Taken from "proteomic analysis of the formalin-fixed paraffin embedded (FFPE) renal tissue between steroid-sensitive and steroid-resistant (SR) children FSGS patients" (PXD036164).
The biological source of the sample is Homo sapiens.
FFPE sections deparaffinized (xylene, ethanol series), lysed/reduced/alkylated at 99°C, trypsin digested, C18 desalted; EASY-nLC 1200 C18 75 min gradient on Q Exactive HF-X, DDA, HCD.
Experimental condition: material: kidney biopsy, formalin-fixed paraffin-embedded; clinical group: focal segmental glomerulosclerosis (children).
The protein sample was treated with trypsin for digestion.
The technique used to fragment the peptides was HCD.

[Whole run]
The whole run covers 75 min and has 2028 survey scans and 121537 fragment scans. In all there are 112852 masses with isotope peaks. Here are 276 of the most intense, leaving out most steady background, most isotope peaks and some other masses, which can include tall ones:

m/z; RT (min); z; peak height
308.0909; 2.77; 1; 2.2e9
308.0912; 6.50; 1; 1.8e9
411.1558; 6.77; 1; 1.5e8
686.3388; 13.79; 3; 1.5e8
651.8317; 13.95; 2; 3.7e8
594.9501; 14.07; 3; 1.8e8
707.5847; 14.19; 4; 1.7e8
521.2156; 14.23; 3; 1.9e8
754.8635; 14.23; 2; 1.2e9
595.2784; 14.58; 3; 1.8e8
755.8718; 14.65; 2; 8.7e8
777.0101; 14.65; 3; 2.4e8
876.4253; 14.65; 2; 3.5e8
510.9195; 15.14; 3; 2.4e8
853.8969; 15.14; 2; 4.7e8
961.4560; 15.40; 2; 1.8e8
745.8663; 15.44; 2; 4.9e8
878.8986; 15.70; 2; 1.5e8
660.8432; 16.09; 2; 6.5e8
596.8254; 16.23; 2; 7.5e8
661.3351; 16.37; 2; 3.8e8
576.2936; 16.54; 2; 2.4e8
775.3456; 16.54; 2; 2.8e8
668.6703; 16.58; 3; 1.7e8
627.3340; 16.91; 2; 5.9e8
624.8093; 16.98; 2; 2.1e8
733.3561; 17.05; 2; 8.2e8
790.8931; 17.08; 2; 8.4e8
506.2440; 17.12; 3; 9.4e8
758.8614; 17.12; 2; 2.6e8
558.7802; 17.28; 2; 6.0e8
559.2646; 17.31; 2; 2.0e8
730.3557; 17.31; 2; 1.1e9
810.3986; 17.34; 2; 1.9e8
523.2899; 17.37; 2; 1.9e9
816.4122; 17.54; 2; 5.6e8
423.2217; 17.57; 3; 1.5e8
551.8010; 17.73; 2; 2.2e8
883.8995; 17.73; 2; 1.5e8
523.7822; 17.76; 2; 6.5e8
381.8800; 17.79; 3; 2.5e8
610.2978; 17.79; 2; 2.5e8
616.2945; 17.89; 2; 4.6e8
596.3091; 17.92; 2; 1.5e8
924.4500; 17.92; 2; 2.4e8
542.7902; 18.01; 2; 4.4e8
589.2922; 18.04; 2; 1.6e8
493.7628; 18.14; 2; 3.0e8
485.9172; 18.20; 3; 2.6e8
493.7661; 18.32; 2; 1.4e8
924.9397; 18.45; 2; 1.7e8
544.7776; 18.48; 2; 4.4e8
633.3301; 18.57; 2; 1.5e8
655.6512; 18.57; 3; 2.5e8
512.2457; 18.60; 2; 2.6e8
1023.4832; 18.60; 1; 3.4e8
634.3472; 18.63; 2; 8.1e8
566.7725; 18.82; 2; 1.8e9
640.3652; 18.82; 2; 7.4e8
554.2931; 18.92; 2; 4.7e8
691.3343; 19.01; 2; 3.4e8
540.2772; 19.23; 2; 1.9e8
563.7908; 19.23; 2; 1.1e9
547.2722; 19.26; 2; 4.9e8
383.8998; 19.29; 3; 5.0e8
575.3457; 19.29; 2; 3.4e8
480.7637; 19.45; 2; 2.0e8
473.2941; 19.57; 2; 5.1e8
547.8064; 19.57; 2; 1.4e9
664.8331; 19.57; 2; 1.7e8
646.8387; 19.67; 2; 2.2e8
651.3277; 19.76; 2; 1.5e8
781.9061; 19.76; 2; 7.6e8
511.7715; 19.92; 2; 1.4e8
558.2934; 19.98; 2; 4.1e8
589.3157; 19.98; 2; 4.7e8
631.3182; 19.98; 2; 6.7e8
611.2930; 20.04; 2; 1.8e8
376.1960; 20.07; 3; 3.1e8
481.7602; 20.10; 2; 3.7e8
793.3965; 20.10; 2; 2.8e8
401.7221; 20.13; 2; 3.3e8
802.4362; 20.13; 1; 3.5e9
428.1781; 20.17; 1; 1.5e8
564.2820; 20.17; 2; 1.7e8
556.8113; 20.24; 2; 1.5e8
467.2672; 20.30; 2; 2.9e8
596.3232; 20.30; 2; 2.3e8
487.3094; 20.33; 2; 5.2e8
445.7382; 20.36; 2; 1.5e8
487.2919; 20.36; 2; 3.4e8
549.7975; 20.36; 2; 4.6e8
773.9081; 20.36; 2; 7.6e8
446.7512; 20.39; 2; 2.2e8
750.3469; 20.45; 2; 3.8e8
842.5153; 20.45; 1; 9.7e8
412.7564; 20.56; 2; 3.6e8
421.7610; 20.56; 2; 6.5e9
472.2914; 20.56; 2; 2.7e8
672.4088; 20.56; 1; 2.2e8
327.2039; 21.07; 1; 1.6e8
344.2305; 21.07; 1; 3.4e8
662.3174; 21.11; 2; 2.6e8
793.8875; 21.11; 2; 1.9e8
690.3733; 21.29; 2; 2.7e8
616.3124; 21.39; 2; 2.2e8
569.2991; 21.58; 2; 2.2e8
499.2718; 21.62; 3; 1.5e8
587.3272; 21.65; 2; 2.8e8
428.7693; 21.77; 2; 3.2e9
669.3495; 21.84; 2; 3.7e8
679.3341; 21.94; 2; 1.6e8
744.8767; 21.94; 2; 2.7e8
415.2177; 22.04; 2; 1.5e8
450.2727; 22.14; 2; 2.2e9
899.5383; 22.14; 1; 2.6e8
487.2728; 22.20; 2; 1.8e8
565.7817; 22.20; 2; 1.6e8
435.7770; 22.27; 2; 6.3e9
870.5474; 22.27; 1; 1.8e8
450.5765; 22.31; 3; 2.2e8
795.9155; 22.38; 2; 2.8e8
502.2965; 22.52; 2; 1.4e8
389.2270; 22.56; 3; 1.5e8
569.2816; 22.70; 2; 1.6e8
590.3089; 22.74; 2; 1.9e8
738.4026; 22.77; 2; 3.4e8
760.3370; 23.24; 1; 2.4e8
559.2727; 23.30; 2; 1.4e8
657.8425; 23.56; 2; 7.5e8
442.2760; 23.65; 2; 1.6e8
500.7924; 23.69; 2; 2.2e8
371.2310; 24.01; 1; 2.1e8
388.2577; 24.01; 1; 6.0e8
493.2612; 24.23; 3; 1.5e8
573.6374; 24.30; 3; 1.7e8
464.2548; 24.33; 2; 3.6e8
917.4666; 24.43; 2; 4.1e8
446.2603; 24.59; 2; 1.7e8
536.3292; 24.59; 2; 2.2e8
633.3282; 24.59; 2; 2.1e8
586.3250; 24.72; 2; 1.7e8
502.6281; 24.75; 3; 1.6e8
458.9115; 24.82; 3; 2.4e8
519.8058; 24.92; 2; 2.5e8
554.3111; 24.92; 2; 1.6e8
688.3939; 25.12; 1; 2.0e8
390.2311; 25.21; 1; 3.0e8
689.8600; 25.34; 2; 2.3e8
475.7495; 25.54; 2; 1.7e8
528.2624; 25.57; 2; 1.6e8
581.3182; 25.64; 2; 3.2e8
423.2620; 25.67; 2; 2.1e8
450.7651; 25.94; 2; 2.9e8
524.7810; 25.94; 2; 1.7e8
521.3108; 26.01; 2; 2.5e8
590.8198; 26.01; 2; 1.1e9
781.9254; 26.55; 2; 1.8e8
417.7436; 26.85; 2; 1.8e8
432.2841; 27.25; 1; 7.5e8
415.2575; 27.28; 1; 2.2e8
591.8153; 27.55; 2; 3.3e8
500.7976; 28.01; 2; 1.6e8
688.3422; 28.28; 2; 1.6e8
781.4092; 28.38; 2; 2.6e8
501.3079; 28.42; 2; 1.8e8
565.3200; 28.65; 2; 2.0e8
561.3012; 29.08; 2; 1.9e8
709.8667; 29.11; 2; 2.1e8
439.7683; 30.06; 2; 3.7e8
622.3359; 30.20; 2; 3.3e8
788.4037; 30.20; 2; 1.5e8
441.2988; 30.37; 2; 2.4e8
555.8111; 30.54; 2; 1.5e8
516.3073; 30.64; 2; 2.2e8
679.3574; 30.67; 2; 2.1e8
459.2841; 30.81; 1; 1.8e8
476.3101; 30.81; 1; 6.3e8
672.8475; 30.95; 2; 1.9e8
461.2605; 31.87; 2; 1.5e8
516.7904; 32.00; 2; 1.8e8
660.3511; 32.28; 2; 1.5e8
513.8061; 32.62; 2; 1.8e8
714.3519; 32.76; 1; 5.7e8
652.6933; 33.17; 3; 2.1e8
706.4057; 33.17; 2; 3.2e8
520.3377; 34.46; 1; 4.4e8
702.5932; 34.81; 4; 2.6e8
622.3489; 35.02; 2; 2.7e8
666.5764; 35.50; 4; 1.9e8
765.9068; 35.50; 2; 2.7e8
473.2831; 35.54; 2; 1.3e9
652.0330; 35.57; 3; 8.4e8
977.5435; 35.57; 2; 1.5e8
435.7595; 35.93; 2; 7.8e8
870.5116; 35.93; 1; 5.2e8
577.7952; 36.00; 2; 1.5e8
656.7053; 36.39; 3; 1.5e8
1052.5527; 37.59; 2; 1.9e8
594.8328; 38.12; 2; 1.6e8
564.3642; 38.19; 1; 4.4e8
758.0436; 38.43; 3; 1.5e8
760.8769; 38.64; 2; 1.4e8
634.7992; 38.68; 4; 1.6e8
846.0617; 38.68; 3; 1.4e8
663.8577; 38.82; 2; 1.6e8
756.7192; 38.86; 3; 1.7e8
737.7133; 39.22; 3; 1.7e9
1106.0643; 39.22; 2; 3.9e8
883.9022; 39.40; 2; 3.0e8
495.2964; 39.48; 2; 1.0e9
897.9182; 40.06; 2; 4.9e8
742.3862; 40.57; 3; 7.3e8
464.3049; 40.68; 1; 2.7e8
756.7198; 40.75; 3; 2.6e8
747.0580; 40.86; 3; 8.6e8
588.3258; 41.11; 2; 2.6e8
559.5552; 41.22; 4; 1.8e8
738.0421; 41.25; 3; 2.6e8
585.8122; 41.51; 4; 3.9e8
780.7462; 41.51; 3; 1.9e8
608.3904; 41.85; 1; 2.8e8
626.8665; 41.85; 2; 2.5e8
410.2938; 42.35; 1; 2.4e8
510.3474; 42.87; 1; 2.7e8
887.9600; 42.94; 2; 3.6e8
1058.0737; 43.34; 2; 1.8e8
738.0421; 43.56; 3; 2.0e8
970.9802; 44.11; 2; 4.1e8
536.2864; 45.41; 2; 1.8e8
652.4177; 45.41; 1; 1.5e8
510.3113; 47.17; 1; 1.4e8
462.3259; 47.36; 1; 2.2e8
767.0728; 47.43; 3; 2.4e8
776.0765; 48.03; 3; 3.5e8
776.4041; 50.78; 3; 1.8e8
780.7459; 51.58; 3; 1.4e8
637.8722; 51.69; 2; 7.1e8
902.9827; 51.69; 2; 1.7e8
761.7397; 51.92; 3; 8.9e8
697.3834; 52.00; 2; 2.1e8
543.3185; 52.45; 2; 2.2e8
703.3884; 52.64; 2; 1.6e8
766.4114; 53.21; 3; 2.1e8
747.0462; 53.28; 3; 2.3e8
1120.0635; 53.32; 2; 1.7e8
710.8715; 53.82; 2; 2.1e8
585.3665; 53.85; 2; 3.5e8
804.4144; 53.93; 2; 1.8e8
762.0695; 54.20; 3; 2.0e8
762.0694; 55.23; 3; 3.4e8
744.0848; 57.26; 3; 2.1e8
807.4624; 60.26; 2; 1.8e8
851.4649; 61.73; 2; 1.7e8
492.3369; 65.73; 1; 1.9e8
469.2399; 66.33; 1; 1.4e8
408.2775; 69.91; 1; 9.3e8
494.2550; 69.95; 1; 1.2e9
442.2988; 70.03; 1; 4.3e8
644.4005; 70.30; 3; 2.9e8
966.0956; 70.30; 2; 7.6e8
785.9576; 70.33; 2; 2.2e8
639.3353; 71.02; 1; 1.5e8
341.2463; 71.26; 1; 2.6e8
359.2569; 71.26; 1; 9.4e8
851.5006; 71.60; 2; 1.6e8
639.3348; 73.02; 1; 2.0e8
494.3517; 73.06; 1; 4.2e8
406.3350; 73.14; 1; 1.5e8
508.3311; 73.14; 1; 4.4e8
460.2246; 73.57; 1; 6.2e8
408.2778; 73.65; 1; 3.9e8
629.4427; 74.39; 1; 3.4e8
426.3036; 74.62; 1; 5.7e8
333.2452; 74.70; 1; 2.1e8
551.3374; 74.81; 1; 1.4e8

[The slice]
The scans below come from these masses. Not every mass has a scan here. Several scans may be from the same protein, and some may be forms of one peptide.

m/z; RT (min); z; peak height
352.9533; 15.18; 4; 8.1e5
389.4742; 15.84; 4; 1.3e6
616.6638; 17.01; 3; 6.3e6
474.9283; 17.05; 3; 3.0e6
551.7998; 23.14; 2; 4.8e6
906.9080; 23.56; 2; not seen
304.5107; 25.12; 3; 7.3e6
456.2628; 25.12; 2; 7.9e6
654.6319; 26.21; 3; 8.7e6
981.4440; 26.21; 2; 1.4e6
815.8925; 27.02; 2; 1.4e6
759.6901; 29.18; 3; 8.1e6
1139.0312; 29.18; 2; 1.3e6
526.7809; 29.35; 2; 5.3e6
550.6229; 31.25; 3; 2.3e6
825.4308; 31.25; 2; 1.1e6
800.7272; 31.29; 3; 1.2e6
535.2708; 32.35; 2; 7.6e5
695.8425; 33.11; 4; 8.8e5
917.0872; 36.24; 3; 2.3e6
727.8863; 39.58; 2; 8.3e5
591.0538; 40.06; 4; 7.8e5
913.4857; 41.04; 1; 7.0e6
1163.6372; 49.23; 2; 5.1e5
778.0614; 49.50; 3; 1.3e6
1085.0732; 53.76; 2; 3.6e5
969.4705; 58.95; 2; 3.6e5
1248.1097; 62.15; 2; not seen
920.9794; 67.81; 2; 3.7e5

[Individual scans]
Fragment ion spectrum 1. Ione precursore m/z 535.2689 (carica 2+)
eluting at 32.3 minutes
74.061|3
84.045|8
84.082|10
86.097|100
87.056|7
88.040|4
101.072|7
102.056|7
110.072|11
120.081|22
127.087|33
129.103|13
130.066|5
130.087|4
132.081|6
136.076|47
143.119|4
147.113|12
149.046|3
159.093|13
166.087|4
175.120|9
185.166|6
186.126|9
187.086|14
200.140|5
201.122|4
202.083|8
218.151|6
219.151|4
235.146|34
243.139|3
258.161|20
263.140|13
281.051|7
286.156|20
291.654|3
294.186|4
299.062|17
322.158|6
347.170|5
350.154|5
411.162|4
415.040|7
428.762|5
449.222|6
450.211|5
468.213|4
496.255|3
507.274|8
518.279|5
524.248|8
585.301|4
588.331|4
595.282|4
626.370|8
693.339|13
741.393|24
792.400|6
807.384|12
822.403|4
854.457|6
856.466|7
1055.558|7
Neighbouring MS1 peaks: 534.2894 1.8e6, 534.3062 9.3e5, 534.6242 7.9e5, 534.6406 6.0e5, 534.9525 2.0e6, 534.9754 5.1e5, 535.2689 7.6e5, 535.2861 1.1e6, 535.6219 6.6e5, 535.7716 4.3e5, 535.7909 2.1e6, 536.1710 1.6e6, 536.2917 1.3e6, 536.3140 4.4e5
Fragment assignments: Imm-N = 87.056; Imm-F = 120.081; Imm-Y = 136.076; Imm-W = 159.093; y1 = 175.120; a2 = 235.146; b2 = 263.140; y5^2 = 347.170; y4 = 507.274; y5 = 693.339; y6 = 807.384
Putative peptide: VYNWFANR - very strong, 98%
Protein: Homeobox-containing protein 1 (HMBOX1, Q6NT76) (or a close relative)

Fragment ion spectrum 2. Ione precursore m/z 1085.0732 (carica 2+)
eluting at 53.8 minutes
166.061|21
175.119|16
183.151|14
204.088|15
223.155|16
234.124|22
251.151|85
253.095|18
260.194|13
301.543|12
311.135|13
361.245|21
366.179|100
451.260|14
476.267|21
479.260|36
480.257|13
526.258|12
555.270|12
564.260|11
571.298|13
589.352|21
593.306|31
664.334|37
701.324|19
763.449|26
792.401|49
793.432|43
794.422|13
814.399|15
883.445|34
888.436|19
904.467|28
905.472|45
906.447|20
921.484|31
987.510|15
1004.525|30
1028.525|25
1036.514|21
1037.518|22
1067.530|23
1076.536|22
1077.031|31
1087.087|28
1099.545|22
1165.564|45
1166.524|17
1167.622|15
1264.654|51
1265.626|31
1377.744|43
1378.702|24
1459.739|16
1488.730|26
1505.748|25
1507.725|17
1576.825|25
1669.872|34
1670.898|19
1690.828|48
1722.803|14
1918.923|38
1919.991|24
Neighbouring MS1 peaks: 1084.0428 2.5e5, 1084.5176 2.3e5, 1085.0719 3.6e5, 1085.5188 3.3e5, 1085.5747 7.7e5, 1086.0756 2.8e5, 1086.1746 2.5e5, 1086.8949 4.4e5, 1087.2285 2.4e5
Fragment assignments: a2 = 223.155; b2 = 251.151; int HD = 253.095; y2 = 260.194; y3 = 361.245; b3 = 366.179; y4 = 476.267; b4 = 479.260; y5 = 589.352; b5 = 593.306; b6 = 664.334; b7 = 792.401; y7 = 793.432; y8-NH3 = 904.467; b8 = 905.472; b9-NH3 = 987.510; y18^2 = 1028.525; y9 = 1036.514; y9 isotope = 1037.518; precursor-NH3^2 = 1076.536; precursor-NH3^2 isotope = 1077.031; y10 = 1165.564; y11 = 1264.654; y12 = 1377.744; y13-NH3 = 1488.730; y14 = 1576.825
Putative peptide: LHDINAQLVEDQGFLDTLK - very strong, 99%
Protein: AP-1 complex subunit beta-1 (AP1B1, Q10567)

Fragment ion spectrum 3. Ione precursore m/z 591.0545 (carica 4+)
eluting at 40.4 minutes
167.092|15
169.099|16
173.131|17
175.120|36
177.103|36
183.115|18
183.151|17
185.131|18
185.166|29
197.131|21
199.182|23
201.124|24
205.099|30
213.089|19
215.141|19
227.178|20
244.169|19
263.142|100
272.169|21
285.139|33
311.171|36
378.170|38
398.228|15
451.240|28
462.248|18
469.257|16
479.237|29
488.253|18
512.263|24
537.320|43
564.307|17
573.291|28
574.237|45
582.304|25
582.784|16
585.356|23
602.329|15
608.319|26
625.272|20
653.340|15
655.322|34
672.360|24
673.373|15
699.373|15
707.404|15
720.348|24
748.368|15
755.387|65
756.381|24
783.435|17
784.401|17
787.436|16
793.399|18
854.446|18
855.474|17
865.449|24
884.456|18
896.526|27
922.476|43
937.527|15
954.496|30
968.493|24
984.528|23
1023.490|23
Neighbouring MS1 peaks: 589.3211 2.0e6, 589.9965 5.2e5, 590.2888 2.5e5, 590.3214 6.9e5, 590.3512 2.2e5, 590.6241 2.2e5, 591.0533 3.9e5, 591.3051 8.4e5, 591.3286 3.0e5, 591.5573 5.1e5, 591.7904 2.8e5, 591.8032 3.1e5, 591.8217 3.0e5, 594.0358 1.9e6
Fragment assignments: y5 = 469.257; b4 = 479.237; y7 = 655.322; y14^2 = 699.373; b7 = 720.348; y9 = 865.449; y18-H2O^2 = 884.456; y10 = 922.476
Putative peptide: GQH[Carbamidomethyl]VPGSPFQFTVGPLGEGGAHK - very weak, 30%; else [Carbamidomethyl]-GQHVPGSPFQFTVGPLGEGGAHK - very weak, 10%; else something unlisted - weak, 60%
Protein: Filamin-A (FLNA, P21333) (or a close relative), if the peptide is right

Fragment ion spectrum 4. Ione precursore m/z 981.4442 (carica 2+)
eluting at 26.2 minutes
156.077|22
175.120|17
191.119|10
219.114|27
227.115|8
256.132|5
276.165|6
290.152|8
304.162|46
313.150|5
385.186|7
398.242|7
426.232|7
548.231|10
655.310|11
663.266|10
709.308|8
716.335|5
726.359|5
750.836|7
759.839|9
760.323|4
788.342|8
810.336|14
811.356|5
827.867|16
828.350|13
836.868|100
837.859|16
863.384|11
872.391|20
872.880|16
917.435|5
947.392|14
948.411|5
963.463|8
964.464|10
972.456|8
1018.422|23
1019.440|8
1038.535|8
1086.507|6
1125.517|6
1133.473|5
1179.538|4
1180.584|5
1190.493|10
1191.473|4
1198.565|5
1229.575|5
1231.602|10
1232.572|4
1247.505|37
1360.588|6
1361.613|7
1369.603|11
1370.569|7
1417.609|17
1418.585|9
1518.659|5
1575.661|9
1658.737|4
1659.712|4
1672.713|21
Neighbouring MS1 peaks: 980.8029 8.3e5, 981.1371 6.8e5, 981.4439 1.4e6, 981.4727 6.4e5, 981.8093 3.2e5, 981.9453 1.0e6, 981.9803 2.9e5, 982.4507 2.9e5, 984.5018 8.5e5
Fragment assignments: y1 = 175.120; a2 = 191.119; b2 = 219.114; int PGT = 256.132; b3 = 290.152; y2 = 304.162; int PGTG = 313.150; y4 = 548.231; y5 = 663.266; y13^2 = 709.308; y14-H2O^2 = 750.836; y14^2 = 759.839; y15^2 = 788.342; y6 = 810.336; y16-H2O^2 = 827.867; y16-NH3^2 = 828.350; y16^2 = 836.868; y17-H2O^2 = 863.384; y17^2 = 872.391; y7 = 947.392; precursor-H2O^2 = 972.456; y8 = 1018.422; y9 = 1133.473; y10 = 1190.493; y11 = 1247.505; y12 = 1360.588; y13 = 1417.609; y14 = 1518.659; y15 = 1575.661; b17 = 1658.737; y16 = 1672.713
Putative peptide: AFAPGTGLGGDAHFDEDER - very strong, 99%
Protein: Matrilysin (MMP7, P09237)

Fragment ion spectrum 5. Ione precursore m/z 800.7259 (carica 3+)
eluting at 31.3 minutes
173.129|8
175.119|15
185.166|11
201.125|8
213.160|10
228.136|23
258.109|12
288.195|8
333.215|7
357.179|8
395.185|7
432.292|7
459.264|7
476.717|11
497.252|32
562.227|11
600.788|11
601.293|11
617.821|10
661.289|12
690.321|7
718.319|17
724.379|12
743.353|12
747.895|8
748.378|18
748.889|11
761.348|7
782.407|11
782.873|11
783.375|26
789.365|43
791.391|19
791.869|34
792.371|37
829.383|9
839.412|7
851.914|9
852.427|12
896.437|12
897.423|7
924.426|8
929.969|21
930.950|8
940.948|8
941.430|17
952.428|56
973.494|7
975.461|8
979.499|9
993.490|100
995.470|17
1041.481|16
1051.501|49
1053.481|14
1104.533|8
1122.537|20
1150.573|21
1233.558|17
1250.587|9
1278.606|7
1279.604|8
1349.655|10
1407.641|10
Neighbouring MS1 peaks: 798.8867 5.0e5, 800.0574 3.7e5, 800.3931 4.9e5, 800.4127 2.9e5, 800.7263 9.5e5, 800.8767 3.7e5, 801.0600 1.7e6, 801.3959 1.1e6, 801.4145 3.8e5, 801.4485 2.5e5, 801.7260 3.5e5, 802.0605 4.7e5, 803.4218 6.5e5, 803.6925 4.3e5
Fragment assignments: int VQ = 228.136; int QE = 258.109; y3 = 333.215; int VQE = 357.179; b8^2 = 395.185; b9^2 = 476.717; y9^2 = 497.252; b5 = 562.227; a7 = 690.321; b7 = 718.319; y6 = 724.379; b8 = 789.365; y7 = 839.412; y8 = 896.437; a9 = 924.426; b9 = 952.428; y9-H2O = 975.461; y9 = 993.490; b10 = 1051.501; y10-H2O = 1104.533; y10 = 1122.537; b11 = 1150.573; y11-NH3 = 1233.558; y11 = 1250.587; b12 = 1278.606; b12 isotope = 1279.604; y12 = 1349.655; b13 = 1407.641
Putative peptide: K[Methyl]DGSC[Carbamidomethyl]GVAYVVQEPGDYEVSVK - moderate, 70%; else KD[Methyl]GSC[Carbamidomethyl]GVAYVVQEPGDYEVSVK - very weak, 15%; else something unlisted - very weak, 15%
Protein: Filamin-A (FLNA, P21333)

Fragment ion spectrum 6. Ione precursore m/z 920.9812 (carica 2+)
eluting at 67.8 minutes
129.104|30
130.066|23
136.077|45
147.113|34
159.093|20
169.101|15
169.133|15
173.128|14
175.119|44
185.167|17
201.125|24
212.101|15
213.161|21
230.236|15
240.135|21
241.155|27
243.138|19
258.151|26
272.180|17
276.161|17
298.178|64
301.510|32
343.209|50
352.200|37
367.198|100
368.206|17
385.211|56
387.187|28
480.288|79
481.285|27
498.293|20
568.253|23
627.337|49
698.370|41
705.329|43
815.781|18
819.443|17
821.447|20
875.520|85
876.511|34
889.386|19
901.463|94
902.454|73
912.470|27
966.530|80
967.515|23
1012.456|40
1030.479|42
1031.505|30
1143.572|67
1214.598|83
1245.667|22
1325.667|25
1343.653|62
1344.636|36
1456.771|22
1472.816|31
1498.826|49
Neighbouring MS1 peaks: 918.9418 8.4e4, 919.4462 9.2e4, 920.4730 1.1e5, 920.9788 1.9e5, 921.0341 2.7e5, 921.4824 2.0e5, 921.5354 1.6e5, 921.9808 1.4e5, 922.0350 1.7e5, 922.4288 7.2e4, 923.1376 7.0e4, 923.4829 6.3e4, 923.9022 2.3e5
Fragment assignments: y1-H2O = 129.104; Imm-Y = 136.077; y1 = 147.113; int SL-CO = 173.128; int SL = 201.125; a2 = 213.161; b2 = 241.155; y2 = 276.161; b3 = 298.178; b4-H2O = 367.198; b4 = 385.211; y3-H2O = 387.187; b5-H2O = 480.288; b5 = 498.293; y4 = 568.253; b6 = 627.337; b7 = 698.370; y5 = 705.329; precursor-NH3^2 = 912.470; y8-H2O = 1012.456; y8 = 1030.479; y9 = 1143.572; y10 = 1214.598; y11 = 1343.653
Putative peptide: [Formyl]-VLGSLEALEPVHYEEK - strong, 90%
Protein: Amine oxidase [flavin-containing] B (MAOB, P27338)

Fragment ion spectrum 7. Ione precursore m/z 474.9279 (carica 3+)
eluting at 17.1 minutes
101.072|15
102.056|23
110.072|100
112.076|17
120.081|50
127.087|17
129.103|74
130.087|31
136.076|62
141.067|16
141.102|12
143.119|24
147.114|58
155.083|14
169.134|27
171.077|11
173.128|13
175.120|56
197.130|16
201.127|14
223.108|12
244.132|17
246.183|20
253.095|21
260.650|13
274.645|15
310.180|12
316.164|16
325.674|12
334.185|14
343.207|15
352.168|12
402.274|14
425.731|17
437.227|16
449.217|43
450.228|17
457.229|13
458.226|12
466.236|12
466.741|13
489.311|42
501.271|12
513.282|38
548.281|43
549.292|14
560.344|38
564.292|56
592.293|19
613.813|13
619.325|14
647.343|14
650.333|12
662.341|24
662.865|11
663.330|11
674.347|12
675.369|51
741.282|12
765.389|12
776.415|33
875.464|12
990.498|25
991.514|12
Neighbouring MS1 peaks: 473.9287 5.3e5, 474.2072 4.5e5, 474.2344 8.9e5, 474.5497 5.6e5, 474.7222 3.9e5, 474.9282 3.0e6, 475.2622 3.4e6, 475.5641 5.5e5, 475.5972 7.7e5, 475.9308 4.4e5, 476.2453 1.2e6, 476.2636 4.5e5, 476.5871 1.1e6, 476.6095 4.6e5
Fragment assignments: Imm-H = 110.072; y1-H2O = 129.103; y1-NH3 = 130.087; y1 = 147.114; a2 = 169.134; b2 = 197.130; y2 = 246.183; int HD = 253.095; b5^2 = 274.645; y3 = 402.274; int PVHD = 449.217; y4 = 489.311; b5 = 548.281; y5 = 560.344; y10^2 = 564.292; y11^2 = 613.813; b6 = 647.343; y12^2 = 662.341; y6 = 675.369; y7 = 776.415; y9 = 990.498
Putative peptide: VPVHDVTDASK[Formyl]VK - strong, 90%
Protein: Filamin-A (FLNA, P21333)

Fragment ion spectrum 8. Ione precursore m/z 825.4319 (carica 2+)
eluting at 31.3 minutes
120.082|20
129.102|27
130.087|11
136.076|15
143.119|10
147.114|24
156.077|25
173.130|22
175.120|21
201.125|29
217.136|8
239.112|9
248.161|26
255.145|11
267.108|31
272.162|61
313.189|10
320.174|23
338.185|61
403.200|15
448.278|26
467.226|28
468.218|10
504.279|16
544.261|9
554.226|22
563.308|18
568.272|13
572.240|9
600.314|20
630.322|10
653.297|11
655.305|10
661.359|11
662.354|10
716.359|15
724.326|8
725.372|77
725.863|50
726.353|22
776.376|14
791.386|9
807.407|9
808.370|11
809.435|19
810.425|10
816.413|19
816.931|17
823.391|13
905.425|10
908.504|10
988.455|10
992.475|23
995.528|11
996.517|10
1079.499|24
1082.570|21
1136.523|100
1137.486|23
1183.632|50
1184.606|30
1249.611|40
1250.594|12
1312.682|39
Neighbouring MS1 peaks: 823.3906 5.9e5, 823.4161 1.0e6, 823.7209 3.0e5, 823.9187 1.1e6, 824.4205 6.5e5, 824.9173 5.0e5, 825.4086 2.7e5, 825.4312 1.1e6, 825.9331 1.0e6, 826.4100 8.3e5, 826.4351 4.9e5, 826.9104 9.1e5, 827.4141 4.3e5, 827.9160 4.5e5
Fragment assignments: Imm-F = 120.082; y1-H2O = 129.102; y1-NH3 = 130.087; y1 = 147.114; a2 = 173.130; b2 = 201.125; int HE-CO = 239.112; y2 = 248.161; int HE = 267.108; b3-H2O = 320.174; b3 = 338.185; y4 = 448.278; b4 = 467.226; y5 = 563.308; b5 = 568.272; b6 = 655.305; y13-H2O^2 = 716.359; b7-H2O = 724.326; y13^2 = 725.372; y7 = 809.435; precursor-H2O^2 = 816.413; b8-H2O = 823.391; y8 = 908.504; b9 = 988.455; y9 = 995.528; y10 = 1082.570; y11 = 1183.632; y12 = 1312.682
Putative peptide: SLHETSSVFVDSLTK - very strong, 99%
Protein: Filamin-A (FLNA, P21333)

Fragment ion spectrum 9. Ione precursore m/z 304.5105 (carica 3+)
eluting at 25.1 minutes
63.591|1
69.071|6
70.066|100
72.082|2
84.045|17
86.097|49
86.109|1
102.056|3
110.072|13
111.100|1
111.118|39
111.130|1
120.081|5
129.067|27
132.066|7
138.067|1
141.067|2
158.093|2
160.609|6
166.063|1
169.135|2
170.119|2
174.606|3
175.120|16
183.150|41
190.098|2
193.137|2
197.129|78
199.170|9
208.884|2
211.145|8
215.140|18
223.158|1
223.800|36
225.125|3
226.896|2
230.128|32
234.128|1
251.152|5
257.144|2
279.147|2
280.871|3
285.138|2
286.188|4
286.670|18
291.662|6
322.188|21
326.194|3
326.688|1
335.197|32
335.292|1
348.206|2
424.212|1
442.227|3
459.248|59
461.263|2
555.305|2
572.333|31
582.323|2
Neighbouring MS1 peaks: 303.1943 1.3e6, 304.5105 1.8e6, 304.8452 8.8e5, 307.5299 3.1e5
Fragment assignments: Imm-P = 70.066; Imm-E-H2O = 84.045; Imm-L/I = 86.097; a1 = 102.056; Imm-H = 110.072; Imm-F = 120.081; y1-NH3 = 158.093; y1 = 175.120; int IP-CO = 183.150; int IP = 211.145; a2 = 215.140; int LH-CO = 223.158; y5^3 = 223.800; b2-H2O = 225.125; y3^2 = 230.128; int LH = 251.152; int HF = 285.138; y4^2 = 286.670; y2 = 322.188; y5^2 = 335.197; int PLH = 348.206; y3-NH3 = 442.227; y3 = 459.248; y4-NH3 = 555.305; y4 = 572.333
Putative peptide: EIPLHFR - very strong, 99%
Protein: Matrilysin (MMP7, P09237)

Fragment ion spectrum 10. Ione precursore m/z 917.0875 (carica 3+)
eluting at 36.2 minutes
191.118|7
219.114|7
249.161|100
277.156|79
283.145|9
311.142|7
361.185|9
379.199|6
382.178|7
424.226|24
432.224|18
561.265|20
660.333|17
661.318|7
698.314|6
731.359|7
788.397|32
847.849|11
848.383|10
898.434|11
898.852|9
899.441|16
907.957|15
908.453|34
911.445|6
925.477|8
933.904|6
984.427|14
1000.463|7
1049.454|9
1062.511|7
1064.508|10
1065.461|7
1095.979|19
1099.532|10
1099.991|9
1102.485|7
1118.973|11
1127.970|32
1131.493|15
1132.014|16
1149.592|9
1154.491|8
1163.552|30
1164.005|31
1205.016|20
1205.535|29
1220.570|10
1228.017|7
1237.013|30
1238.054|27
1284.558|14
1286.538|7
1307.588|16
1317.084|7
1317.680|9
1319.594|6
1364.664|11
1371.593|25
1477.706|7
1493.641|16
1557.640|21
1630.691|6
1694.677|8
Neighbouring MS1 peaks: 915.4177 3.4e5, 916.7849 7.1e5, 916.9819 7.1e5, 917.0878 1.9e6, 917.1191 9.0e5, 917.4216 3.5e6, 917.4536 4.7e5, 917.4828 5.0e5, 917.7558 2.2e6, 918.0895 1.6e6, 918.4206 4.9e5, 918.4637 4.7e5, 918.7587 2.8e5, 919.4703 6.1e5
Fragment assignments: int FA-CO = 191.118; int FA = 219.114; a2 = 249.161; b2 = 277.156; int YF-CO = 283.145; int YF = 311.142; y3 = 361.185; int YFA = 382.178; b3 = 424.226; y4 = 432.224; y5 = 561.265; y6 = 660.333; y7 = 731.359; y8 = 788.397; y15^2 = 847.849; y17^2 = 933.904; y18^2 = 984.427; y21-H2O^2 = 1118.973; y21^2 = 1127.970; y22-H2O^2 = 1154.491; y23-H2O^2 = 1228.017; y12 = 1284.558; y13-CH4SO = 1307.588; y13 = 1371.593; y14 = 1557.640
Putative peptide: IYFAGTETATHWSGYM[Oxidation]EGAVEAGER - very strong, 99%
Protein: Amine oxidase [flavin-containing] B (MAOB, P27338)

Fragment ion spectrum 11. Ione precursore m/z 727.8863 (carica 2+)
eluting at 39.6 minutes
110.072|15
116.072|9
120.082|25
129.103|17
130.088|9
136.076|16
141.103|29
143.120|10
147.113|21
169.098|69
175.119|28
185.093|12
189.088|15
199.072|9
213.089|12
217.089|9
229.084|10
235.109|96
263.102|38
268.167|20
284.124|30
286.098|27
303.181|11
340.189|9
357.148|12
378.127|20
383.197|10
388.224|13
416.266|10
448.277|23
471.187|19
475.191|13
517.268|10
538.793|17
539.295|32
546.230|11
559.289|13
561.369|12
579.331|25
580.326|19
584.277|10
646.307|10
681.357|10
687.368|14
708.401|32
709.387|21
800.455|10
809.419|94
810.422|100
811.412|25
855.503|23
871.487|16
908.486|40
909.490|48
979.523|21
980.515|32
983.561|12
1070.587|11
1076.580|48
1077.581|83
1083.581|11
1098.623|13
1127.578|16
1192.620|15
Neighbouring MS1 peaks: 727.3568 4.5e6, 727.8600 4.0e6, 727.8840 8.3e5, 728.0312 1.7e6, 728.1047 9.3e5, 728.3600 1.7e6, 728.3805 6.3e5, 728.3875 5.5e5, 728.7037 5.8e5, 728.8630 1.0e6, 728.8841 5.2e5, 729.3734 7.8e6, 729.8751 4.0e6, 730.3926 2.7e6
Fragment assignments: y1-H2O = 129.103; y1-NH3 = 130.088; y1 = 147.113; b2 = 229.084; b3 = 286.098; b4 = 357.148; y4 = 388.224; b6 = 471.187; y5 = 517.268; b7 = 584.277; y7 = 687.368; y8 = 800.455; y9 = 871.487; y12 = 1098.623
Putative peptide: [Formyl]-EAGAGGLAIAVEGPSK - weak, 40%; else something unlisted - weak, 60%
Protein: Filamin-A (FLNA, P21333), if the peptide is right

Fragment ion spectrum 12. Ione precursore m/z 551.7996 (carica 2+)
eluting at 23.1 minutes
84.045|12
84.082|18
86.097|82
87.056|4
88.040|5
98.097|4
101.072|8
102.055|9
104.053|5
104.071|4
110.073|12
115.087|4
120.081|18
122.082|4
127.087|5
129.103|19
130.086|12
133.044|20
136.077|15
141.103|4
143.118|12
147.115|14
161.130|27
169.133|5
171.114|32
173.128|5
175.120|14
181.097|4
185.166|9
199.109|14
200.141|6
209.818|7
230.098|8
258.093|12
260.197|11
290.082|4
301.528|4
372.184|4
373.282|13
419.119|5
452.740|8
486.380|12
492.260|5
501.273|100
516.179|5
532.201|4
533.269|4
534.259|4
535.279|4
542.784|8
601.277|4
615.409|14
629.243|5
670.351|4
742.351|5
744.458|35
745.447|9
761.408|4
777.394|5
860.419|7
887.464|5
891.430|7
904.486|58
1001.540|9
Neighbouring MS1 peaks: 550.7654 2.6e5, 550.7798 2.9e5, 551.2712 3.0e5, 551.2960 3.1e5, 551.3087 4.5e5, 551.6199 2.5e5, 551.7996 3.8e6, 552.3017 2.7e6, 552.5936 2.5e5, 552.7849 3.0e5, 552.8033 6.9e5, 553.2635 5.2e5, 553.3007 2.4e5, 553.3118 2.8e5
Fragment assignments: -
Putative peptide: unknown

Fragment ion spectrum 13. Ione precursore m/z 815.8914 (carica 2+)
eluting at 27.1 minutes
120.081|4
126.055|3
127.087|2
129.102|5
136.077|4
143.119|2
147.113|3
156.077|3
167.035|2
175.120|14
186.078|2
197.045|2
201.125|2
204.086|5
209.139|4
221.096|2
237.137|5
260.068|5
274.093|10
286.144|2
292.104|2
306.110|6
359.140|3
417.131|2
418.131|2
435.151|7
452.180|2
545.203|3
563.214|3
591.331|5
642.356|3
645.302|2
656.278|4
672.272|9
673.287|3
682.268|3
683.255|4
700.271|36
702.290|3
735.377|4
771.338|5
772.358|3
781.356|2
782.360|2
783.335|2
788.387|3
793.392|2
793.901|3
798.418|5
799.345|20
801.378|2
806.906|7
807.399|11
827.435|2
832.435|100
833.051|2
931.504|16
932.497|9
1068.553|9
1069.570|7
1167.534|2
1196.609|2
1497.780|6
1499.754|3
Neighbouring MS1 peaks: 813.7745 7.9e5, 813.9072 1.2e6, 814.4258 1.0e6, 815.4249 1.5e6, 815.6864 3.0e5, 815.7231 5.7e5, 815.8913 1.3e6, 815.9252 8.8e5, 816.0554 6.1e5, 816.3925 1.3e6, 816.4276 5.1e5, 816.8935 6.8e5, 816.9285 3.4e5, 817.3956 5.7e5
Fragment assignments: Imm-F = 120.081; Imm-Y = 136.077; y1 = 175.120; int HV-CO = 209.139; int HV = 237.137; b2 = 306.110; b3-NH3 = 418.131; b3 = 435.151; b4-H2O = 545.203; b4 = 563.214; y5 = 591.331; a5 = 672.272; b5-H2O = 682.268; b5-NH3 = 683.255; b5 = 700.271; y7 = 735.377; b6 = 799.345; y8 = 832.435; y9 = 931.504; y10 = 1068.553; y11 = 1196.609
Putative peptide: [Formyl]-YNEQHVPGSPFTAR - strong, 85%; else something unlisted - very weak, 15%
Protein: Filamin-A (FLNA, P21333)

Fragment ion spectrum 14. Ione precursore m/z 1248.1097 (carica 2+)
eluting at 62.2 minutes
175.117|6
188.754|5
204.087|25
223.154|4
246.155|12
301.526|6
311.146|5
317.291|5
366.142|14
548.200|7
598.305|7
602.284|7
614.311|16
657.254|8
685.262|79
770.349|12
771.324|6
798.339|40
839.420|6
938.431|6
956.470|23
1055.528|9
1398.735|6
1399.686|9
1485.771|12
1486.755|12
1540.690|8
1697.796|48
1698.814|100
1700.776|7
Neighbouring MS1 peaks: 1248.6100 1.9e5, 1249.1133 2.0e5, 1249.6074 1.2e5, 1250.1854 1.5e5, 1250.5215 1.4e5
Fragment assignments: y1 = 175.117; y2 = 246.155; b4 = 548.200; y6 = 602.284; b5 = 685.262; b13^2 = 770.349; b6 = 798.339; b17-H2O^2 = 938.431; y10 = 956.470; y11 = 1055.528; y14 = 1398.735; y15 = 1485.771
Putative peptide: [Formyl]-FNEEHIPDSPFVVPVASPSGDAR - very weak, 35%; else something unlisted - moderate, 65%
Protein: Filamin-A (FLNA, P21333), if the peptide is right

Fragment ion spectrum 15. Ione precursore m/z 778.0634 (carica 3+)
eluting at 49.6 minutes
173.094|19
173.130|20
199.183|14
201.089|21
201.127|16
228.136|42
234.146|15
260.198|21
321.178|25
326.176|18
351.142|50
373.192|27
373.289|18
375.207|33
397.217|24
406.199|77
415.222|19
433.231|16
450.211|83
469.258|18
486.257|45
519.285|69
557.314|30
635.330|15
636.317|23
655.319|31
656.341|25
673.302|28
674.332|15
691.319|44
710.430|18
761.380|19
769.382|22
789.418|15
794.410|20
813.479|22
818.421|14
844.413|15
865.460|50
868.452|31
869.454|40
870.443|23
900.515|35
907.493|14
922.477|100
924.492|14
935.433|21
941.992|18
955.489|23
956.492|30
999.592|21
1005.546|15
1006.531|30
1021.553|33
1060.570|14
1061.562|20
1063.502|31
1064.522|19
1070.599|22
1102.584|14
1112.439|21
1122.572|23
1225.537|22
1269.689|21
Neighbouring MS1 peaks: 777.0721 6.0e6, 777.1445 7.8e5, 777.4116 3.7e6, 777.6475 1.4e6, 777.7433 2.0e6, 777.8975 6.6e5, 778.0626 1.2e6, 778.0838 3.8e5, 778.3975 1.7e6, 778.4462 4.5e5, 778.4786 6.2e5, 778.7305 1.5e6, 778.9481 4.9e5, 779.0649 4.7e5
Fragment assignments: b3 = 351.142; int PFQ = 373.192; y9^2 = 433.231; b4 = 450.211; y5 = 469.258; y13^2 = 635.330; y7 = 655.319; b7-H2O = 673.302; b7 = 691.319; y9 = 865.460; y10 = 922.477; b9 = 935.433; y19^2 = 941.992; y11 = 1021.553; b10 = 1063.502; y12 = 1122.572
Putative peptide: [Formyl]-GQHVPGSPFQFTVGPLGEGGAHK - moderate, 80%; else something unlisted - very weak, 20%
Protein: Filamin-A (FLNA, P21333) (or a close relative), if the peptide is right

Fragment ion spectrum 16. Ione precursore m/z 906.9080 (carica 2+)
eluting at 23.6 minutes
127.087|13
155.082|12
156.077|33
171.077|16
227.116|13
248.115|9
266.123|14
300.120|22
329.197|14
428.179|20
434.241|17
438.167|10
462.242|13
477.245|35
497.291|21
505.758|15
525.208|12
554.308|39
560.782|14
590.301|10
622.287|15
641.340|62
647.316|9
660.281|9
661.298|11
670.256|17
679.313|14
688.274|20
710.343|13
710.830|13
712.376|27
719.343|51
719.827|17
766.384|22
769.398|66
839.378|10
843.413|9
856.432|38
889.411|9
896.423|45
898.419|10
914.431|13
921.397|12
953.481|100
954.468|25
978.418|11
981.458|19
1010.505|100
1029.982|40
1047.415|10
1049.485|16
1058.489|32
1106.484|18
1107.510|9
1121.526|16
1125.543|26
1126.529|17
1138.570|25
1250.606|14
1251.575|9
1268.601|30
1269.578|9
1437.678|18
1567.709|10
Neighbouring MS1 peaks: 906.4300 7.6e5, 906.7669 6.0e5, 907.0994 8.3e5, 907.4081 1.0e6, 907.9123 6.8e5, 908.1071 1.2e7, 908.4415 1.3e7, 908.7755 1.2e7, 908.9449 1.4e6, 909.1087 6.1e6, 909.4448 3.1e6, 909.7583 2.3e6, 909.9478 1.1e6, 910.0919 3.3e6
Fragment assignments: y1 = 156.077; y2 = 227.116; b3-H2O = 248.115; b3 = 266.123; b5 = 438.167; b6 = 525.208; b7-H2O = 670.256; y13-H2O^2 = 679.313; b7 = 688.274; y8 = 766.384; b10 = 1047.415; y11-H2O = 1107.510; y11 = 1125.543
Putative peptide: GAHGDSYPFDGPGNTLAH - strong, 90%
Protein: Matrilysin (MMP7, P09237)

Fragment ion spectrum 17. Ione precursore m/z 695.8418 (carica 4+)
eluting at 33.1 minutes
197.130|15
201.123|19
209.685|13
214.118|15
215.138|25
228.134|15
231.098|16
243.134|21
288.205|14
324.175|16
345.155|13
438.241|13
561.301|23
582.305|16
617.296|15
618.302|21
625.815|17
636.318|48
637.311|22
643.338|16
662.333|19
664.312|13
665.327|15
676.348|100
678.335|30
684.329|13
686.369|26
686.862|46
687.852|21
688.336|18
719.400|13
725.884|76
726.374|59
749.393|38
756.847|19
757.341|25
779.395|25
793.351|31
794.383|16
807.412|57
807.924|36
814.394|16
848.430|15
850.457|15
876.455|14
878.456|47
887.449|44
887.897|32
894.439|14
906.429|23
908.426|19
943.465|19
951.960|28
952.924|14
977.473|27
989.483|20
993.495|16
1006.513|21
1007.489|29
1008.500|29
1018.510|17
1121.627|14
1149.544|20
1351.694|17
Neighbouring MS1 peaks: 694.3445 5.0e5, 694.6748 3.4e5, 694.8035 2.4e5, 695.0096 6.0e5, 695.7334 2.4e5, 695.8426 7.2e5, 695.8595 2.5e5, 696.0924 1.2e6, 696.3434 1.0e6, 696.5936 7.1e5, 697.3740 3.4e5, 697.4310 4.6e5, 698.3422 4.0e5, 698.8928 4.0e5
Fragment assignments: y7-H2O^2 = 438.241; y9^2 = 561.301; b7-H2O = 618.302; y10^2 = 625.815; b7 = 636.318; y11^2 = 676.348; y12^2 = 725.884; b8 = 749.393; b14-H2O^2 = 756.847; y13^2 = 807.412; y7-NH3 = 876.455; y23^3 = 894.439; y15^2 = 951.960; b10-H2O = 989.483; b10 = 1007.489; y8 = 1008.500; y11 = 1351.694
Putative peptide: VHSPSGALEEC[Carbamidomethyl]YVTEIDQDK[Methyl]YAVR - moderate, 65%; else VHSPSGALEEC[Carbamidomethyl]YVTEIDQD[Methyl]KYAVR - very weak, 15%; else VHSPSGALEEC[Carbamidomethyl]YVTEID[Methyl]QDKYAVR - very weak, 5%; else something unlisted - very weak, 15%
Protein: Filamin-A (FLNA, P21333)

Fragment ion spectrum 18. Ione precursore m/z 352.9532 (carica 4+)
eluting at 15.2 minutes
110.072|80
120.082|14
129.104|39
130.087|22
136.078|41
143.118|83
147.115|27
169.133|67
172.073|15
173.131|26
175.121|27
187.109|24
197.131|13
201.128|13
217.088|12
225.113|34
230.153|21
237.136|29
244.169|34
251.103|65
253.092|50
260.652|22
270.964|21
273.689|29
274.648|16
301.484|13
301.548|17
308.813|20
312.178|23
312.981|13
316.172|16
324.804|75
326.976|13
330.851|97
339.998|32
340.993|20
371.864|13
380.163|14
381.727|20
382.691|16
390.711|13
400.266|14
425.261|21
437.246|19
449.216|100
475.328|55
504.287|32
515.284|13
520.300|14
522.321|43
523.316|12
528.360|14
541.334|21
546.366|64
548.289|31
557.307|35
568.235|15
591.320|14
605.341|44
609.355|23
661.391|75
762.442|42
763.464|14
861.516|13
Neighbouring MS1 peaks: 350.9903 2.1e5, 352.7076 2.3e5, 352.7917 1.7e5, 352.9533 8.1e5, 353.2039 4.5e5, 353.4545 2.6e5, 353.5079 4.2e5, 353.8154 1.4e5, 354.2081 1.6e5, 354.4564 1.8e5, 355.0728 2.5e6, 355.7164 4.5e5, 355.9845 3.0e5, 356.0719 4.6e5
Compared with scan 7, the neutral mass is about 13.98 Da lighter. The peaks in common include scan 7's b2, b5, b5^2 and y1. Shifted by that mass, divided by the ion's charge: scan 7's y4 to 475.328, y5 to 546.366, y6 to 661.391, y7 to 762.442, y10^2 to 557.307.
Fragment assignments: Imm-H = 110.072; y1-H2O = 129.104; y1-NH3 = 130.087; y1 = 147.115; a2 = 169.133; b2 = 197.131; y5^2 = 273.689; b5^2 = 274.648; y10^3 = 371.864; y7^2 = 381.727; y12^3 = 437.246; int PVHD = 449.216; y4 = 475.328; y5-H2O = 528.360; y5 = 546.366; b5 = 548.289; y10^2 = 557.307; y6 = 661.391; y7 = 762.442; y8 = 861.516
Putative peptide: VPVHDVTDASK[Methyl]VK - strong, 85%; else something unlisted - very weak, 15%
Protein: Filamin-A (FLNA, P21333)

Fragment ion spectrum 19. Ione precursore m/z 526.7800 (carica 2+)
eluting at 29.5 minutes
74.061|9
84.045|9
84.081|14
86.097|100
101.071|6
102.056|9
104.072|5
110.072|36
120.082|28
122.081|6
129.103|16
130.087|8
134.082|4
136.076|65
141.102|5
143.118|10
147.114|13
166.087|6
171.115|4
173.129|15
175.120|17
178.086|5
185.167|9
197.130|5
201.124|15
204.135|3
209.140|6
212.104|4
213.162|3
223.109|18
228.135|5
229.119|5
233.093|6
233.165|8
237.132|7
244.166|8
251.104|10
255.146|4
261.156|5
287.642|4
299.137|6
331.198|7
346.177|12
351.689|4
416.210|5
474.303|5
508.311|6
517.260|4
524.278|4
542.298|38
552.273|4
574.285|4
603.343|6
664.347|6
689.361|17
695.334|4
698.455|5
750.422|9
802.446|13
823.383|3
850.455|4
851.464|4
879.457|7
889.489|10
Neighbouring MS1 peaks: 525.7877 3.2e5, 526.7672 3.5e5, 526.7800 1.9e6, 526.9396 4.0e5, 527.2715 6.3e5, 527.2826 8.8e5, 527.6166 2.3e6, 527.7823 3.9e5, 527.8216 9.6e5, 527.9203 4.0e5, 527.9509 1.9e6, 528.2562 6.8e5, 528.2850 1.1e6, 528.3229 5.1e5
Fragment assignments: Imm-K-NH3 = 84.081; Imm-L/I = 86.097; Imm-F = 120.082; y1-H2O = 129.103; y1-NH3 = 130.087; Imm-Y = 136.076; y1 = 147.114; int SL-CO = 173.129; int SL = 201.124; int PN = 212.104; a2 = 223.109; b2-H2O = 233.093; y2 = 244.166; b2 = 251.104; int PNS = 299.137; y3 = 331.198; b3-H2O = 346.177; y5-H2O = 524.278; y5 = 542.298; y6 = 689.361; y7 = 802.446; y8 = 889.489
Putative peptide: YSLFPNSPK - very strong, 99%
Protein: Matrilysin (MMP7, P09237)

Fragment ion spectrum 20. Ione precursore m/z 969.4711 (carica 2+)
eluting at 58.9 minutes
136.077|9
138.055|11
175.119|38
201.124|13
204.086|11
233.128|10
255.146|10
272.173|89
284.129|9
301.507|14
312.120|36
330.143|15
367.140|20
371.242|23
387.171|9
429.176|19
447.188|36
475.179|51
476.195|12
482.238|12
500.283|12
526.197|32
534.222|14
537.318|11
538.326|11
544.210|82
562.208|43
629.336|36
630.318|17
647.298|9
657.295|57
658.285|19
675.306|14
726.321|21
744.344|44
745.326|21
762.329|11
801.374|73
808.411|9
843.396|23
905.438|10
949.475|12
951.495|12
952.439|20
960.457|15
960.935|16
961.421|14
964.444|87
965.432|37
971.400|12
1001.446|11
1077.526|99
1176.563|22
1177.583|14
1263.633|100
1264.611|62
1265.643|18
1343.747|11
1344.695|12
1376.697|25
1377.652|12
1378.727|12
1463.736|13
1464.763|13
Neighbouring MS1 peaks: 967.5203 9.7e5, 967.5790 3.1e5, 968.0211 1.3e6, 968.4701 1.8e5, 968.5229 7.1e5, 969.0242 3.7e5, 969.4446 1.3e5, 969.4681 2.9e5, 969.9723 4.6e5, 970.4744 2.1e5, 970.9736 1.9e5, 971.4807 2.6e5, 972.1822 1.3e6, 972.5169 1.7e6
Fragment assignments: Imm-Y = 136.077; y1 = 175.119; int SI = 201.124; y2-NH3 = 255.146; y2 = 272.173; a3 = 284.129; b3 = 312.120; y3 = 371.242; a4 = 447.188; b4 = 475.179; y4 = 500.283; a5 = 534.222; b5-H2O = 544.210; b5 = 562.208; y5 = 629.336; b6-H2O = 657.295; b6 = 675.306; y6 = 744.344; b7 = 762.329; y7 = 801.374; b8-H2O = 843.396; precursor-H2O^2 = 960.457; precursor-NH3^2 = 960.935; y8 = 964.444; y9 = 1077.526; b11-H2O = 1176.563; y11 = 1263.633; y12 = 1376.697; y13 = 1463.736
Putative peptide: [Formyl]-EGPYSISVLYGDEEVPR - strong, 90%
Protein: Filamin-A (FLNA, P21333)

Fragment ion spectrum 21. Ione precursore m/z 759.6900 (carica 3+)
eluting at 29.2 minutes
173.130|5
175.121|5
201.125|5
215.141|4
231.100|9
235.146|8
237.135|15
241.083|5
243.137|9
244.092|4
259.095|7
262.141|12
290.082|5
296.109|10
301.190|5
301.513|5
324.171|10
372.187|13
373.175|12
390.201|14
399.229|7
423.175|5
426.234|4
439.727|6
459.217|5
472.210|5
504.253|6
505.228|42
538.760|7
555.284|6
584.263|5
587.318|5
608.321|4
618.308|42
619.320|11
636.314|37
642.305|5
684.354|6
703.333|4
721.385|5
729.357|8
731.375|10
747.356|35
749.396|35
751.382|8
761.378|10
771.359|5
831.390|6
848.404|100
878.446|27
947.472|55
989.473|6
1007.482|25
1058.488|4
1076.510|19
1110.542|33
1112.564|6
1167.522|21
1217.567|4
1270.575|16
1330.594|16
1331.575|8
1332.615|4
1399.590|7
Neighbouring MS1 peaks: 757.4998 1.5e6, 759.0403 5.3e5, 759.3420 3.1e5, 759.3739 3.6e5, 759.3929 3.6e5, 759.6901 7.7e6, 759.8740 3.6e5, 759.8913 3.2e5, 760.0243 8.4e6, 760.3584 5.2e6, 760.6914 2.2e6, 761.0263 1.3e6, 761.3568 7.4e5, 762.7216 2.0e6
Fragment assignments: int VT-CO = 173.130; int VT = 201.125; int LE-CO = 215.141; int TE = 231.100; b2 = 237.135; int EE-H2O = 241.083; int LE = 243.137; int EE = 259.095; y2 = 262.141; int EC[Carbamidomethyl] = 290.082; b3 = 324.171; y3-H2O = 372.187; y3-NH3 = 373.175; y3 = 390.201; int C[Carbamidomethyl]YV = 423.175; int PSGAL = 426.234; b9^2 = 439.727; int IDQD = 472.210; b10^2 = 504.253; y4 = 505.228; int PSGALE = 555.284; b11^2 = 584.263; a7 = 608.321; y5 = 618.308; b7 = 636.314; y6-H2O = 729.357; b8-H2O = 731.375; y6 = 747.356; b8 = 749.396; y7-NH3 = 831.390; y7 = 848.404; b9 = 878.446; y8 = 947.472; b10-H2O = 989.473; b10 = 1007.482; y9 = 1110.542; b11 = 1167.522; y10 = 1270.575; b12 = 1330.594; y11 = 1399.590
Putative peptide: VHSPSGALEEC[Carbamidomethyl]YVTEIDQDK - very strong, 99%
Protein: Filamin-A (FLNA, P21333)

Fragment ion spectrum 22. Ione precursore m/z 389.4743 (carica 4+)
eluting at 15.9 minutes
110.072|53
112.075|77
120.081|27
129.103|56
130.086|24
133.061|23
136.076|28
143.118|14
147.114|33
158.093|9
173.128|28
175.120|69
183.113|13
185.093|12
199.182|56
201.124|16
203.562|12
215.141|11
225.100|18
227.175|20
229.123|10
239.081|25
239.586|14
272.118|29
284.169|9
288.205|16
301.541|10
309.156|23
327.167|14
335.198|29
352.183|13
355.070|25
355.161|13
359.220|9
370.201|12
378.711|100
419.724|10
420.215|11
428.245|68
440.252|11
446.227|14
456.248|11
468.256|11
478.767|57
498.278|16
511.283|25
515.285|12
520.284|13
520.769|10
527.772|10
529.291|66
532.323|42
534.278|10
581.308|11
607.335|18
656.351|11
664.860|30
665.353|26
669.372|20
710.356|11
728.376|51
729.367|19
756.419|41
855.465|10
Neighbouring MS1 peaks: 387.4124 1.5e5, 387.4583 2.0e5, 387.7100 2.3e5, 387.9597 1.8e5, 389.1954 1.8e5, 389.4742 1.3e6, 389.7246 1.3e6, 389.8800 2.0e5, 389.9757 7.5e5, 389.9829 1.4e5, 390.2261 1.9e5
Fragment assignments: -
Putative peptide: none found

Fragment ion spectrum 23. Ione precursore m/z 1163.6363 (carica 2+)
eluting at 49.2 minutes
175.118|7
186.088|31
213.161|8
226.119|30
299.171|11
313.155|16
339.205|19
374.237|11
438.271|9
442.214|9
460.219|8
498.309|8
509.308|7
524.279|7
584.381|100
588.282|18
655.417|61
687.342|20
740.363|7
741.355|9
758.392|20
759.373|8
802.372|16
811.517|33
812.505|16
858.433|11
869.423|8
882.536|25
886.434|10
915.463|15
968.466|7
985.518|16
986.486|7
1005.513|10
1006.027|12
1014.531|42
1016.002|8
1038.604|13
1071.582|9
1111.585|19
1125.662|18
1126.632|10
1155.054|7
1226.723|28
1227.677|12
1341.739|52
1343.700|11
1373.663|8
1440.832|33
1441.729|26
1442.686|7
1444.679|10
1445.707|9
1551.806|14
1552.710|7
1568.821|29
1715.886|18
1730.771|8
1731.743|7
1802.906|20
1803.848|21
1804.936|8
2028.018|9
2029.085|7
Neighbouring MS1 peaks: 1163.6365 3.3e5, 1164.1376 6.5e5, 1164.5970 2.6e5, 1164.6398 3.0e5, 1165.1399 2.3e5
Fragment assignments: b2 = 186.088; int PQ = 226.119; b3 = 299.171; int LPQ = 339.205; y3 = 374.237; int PLQV = 438.271; int PQSF = 460.219; b5 = 524.279; y5 = 584.381; int PQSFQ = 588.282; y6 = 655.417; int PQSFQV = 687.342; b7-H2O = 740.363; b7-NH3 = 741.355; b7 = 758.392; y8 = 811.517; b8-NH3 = 869.423; y9 = 882.536; b8 = 886.434; b9-NH3 = 968.466; b9 = 985.518; y19-NH3^2 = 1006.027; y19^2 = 1014.531; y11 = 1125.662; y12 = 1226.723; y13 = 1341.739; y14 = 1440.832; b13 = 1444.679
Putative peptide: ANLPQSFQVDTSK[Formyl]AGVAPLQVK - strong, 85%; else something unlisted - very weak, 15%
Protein: Filamin-A (FLNA, P21333)

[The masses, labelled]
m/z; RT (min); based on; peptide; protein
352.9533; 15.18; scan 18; VPVHDVTDASK[Methyl]VK; FLNA
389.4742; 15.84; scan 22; not assigned; -
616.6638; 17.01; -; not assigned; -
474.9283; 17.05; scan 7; VPVHDVTDASK[Formyl]VK; FLNA
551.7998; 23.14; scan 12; not assigned; -
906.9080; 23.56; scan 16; GAHGDSYPFDGPGNTLAH; MMP7
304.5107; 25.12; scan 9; EIPLHFR; MMP7
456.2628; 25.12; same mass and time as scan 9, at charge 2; EIPLHFR; MMP7
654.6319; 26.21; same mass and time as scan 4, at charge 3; AFAPGTGLGGDAHFDEDER; MMP7
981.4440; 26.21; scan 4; AFAPGTGLGGDAHFDEDER; MMP7
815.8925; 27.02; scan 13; [Formyl]-YNEQHVPGSPFTAR; FLNA
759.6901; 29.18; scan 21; VHSPSGALEEC[Carbamidomethyl]YVTEIDQDK; FLNA
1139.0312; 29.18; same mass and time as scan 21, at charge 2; VHSPSGALEEC[Carbamidomethyl]YVTEIDQDK; FLNA
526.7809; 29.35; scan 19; YSLFPNSPK; MMP7
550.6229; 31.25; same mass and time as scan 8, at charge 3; SLHETSSVFVDSLTK; FLNA
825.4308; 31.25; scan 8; SLHETSSVFVDSLTK; FLNA
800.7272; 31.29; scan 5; K[Methyl]DGSC[Carbamidomethyl]GVAYVVQEPGDYEVSVK (site uncertain); FLNA
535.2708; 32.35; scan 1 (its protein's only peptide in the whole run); VYNWFANR; HMBOX1 (or a close relative) (rests on one peptide)
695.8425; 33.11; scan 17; VHSPSGALEEC[Carbamidomethyl]YVTEIDQDK[Methyl]YAVR (site uncertain); FLNA
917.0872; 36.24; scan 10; IYFAGTETATHWSGYM[Oxidation]EGAVEAGER; MAOB
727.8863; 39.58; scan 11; [Formyl]-EAGAGGLAIAVEGPSK (only a guess); FLNA, if the peptide is right
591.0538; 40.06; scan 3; GQH[Carbamidomethyl]VPGSPFQFTVGPLGEGGAHK (only a guess); FLNA (or a close relative), if the peptide is right
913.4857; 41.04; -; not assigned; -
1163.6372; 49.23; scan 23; ANLPQSFQVDTSK[Formyl]AGVAPLQVK; FLNA
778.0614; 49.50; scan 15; [Formyl]-GQHVPGSPFQFTVGPLGEGGAHK (uncertain); FLNA (or a close relative), if the peptide is right
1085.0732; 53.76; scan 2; LHDINAQLVEDQGFLDTLK; AP1B1
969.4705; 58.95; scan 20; [Formyl]-EGPYSISVLYGDEEVPR; FLNA
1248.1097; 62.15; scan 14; [Formyl]-FNEEHIPDSPFVVPVASPSGDAR (only a guess); FLNA, if the peptide is right
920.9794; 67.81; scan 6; [Formyl]-VLGSLEALEPVHYEEK; MAOB

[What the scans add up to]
- Scans 4, 9, 16 and 19: 4 peptides of Matrilysin (MMP7, P09237). These scans cover residues 95-103, 139-145 and 161-197 of its 267 residues.
- Scans 5, 7, 8, 13, 17, 18, 20, 21 and 23: 8 peptides of Filamin-A (FLNA, P21333). These scans cover residues 1440-1452, 1465-1486, 1516-1532, 1938-1951, 2289-2310, 2368-2391 and 2526-2540 of its 2647 residues. Scans 3, 11, 14 and 15 may belong here too.
- Scans 6 and 10: 2 peptides of Amine oxidase [flavin-containing] B (MAOB, P27338). These scans cover residues 371-386 and 421-445 of its 520 residues.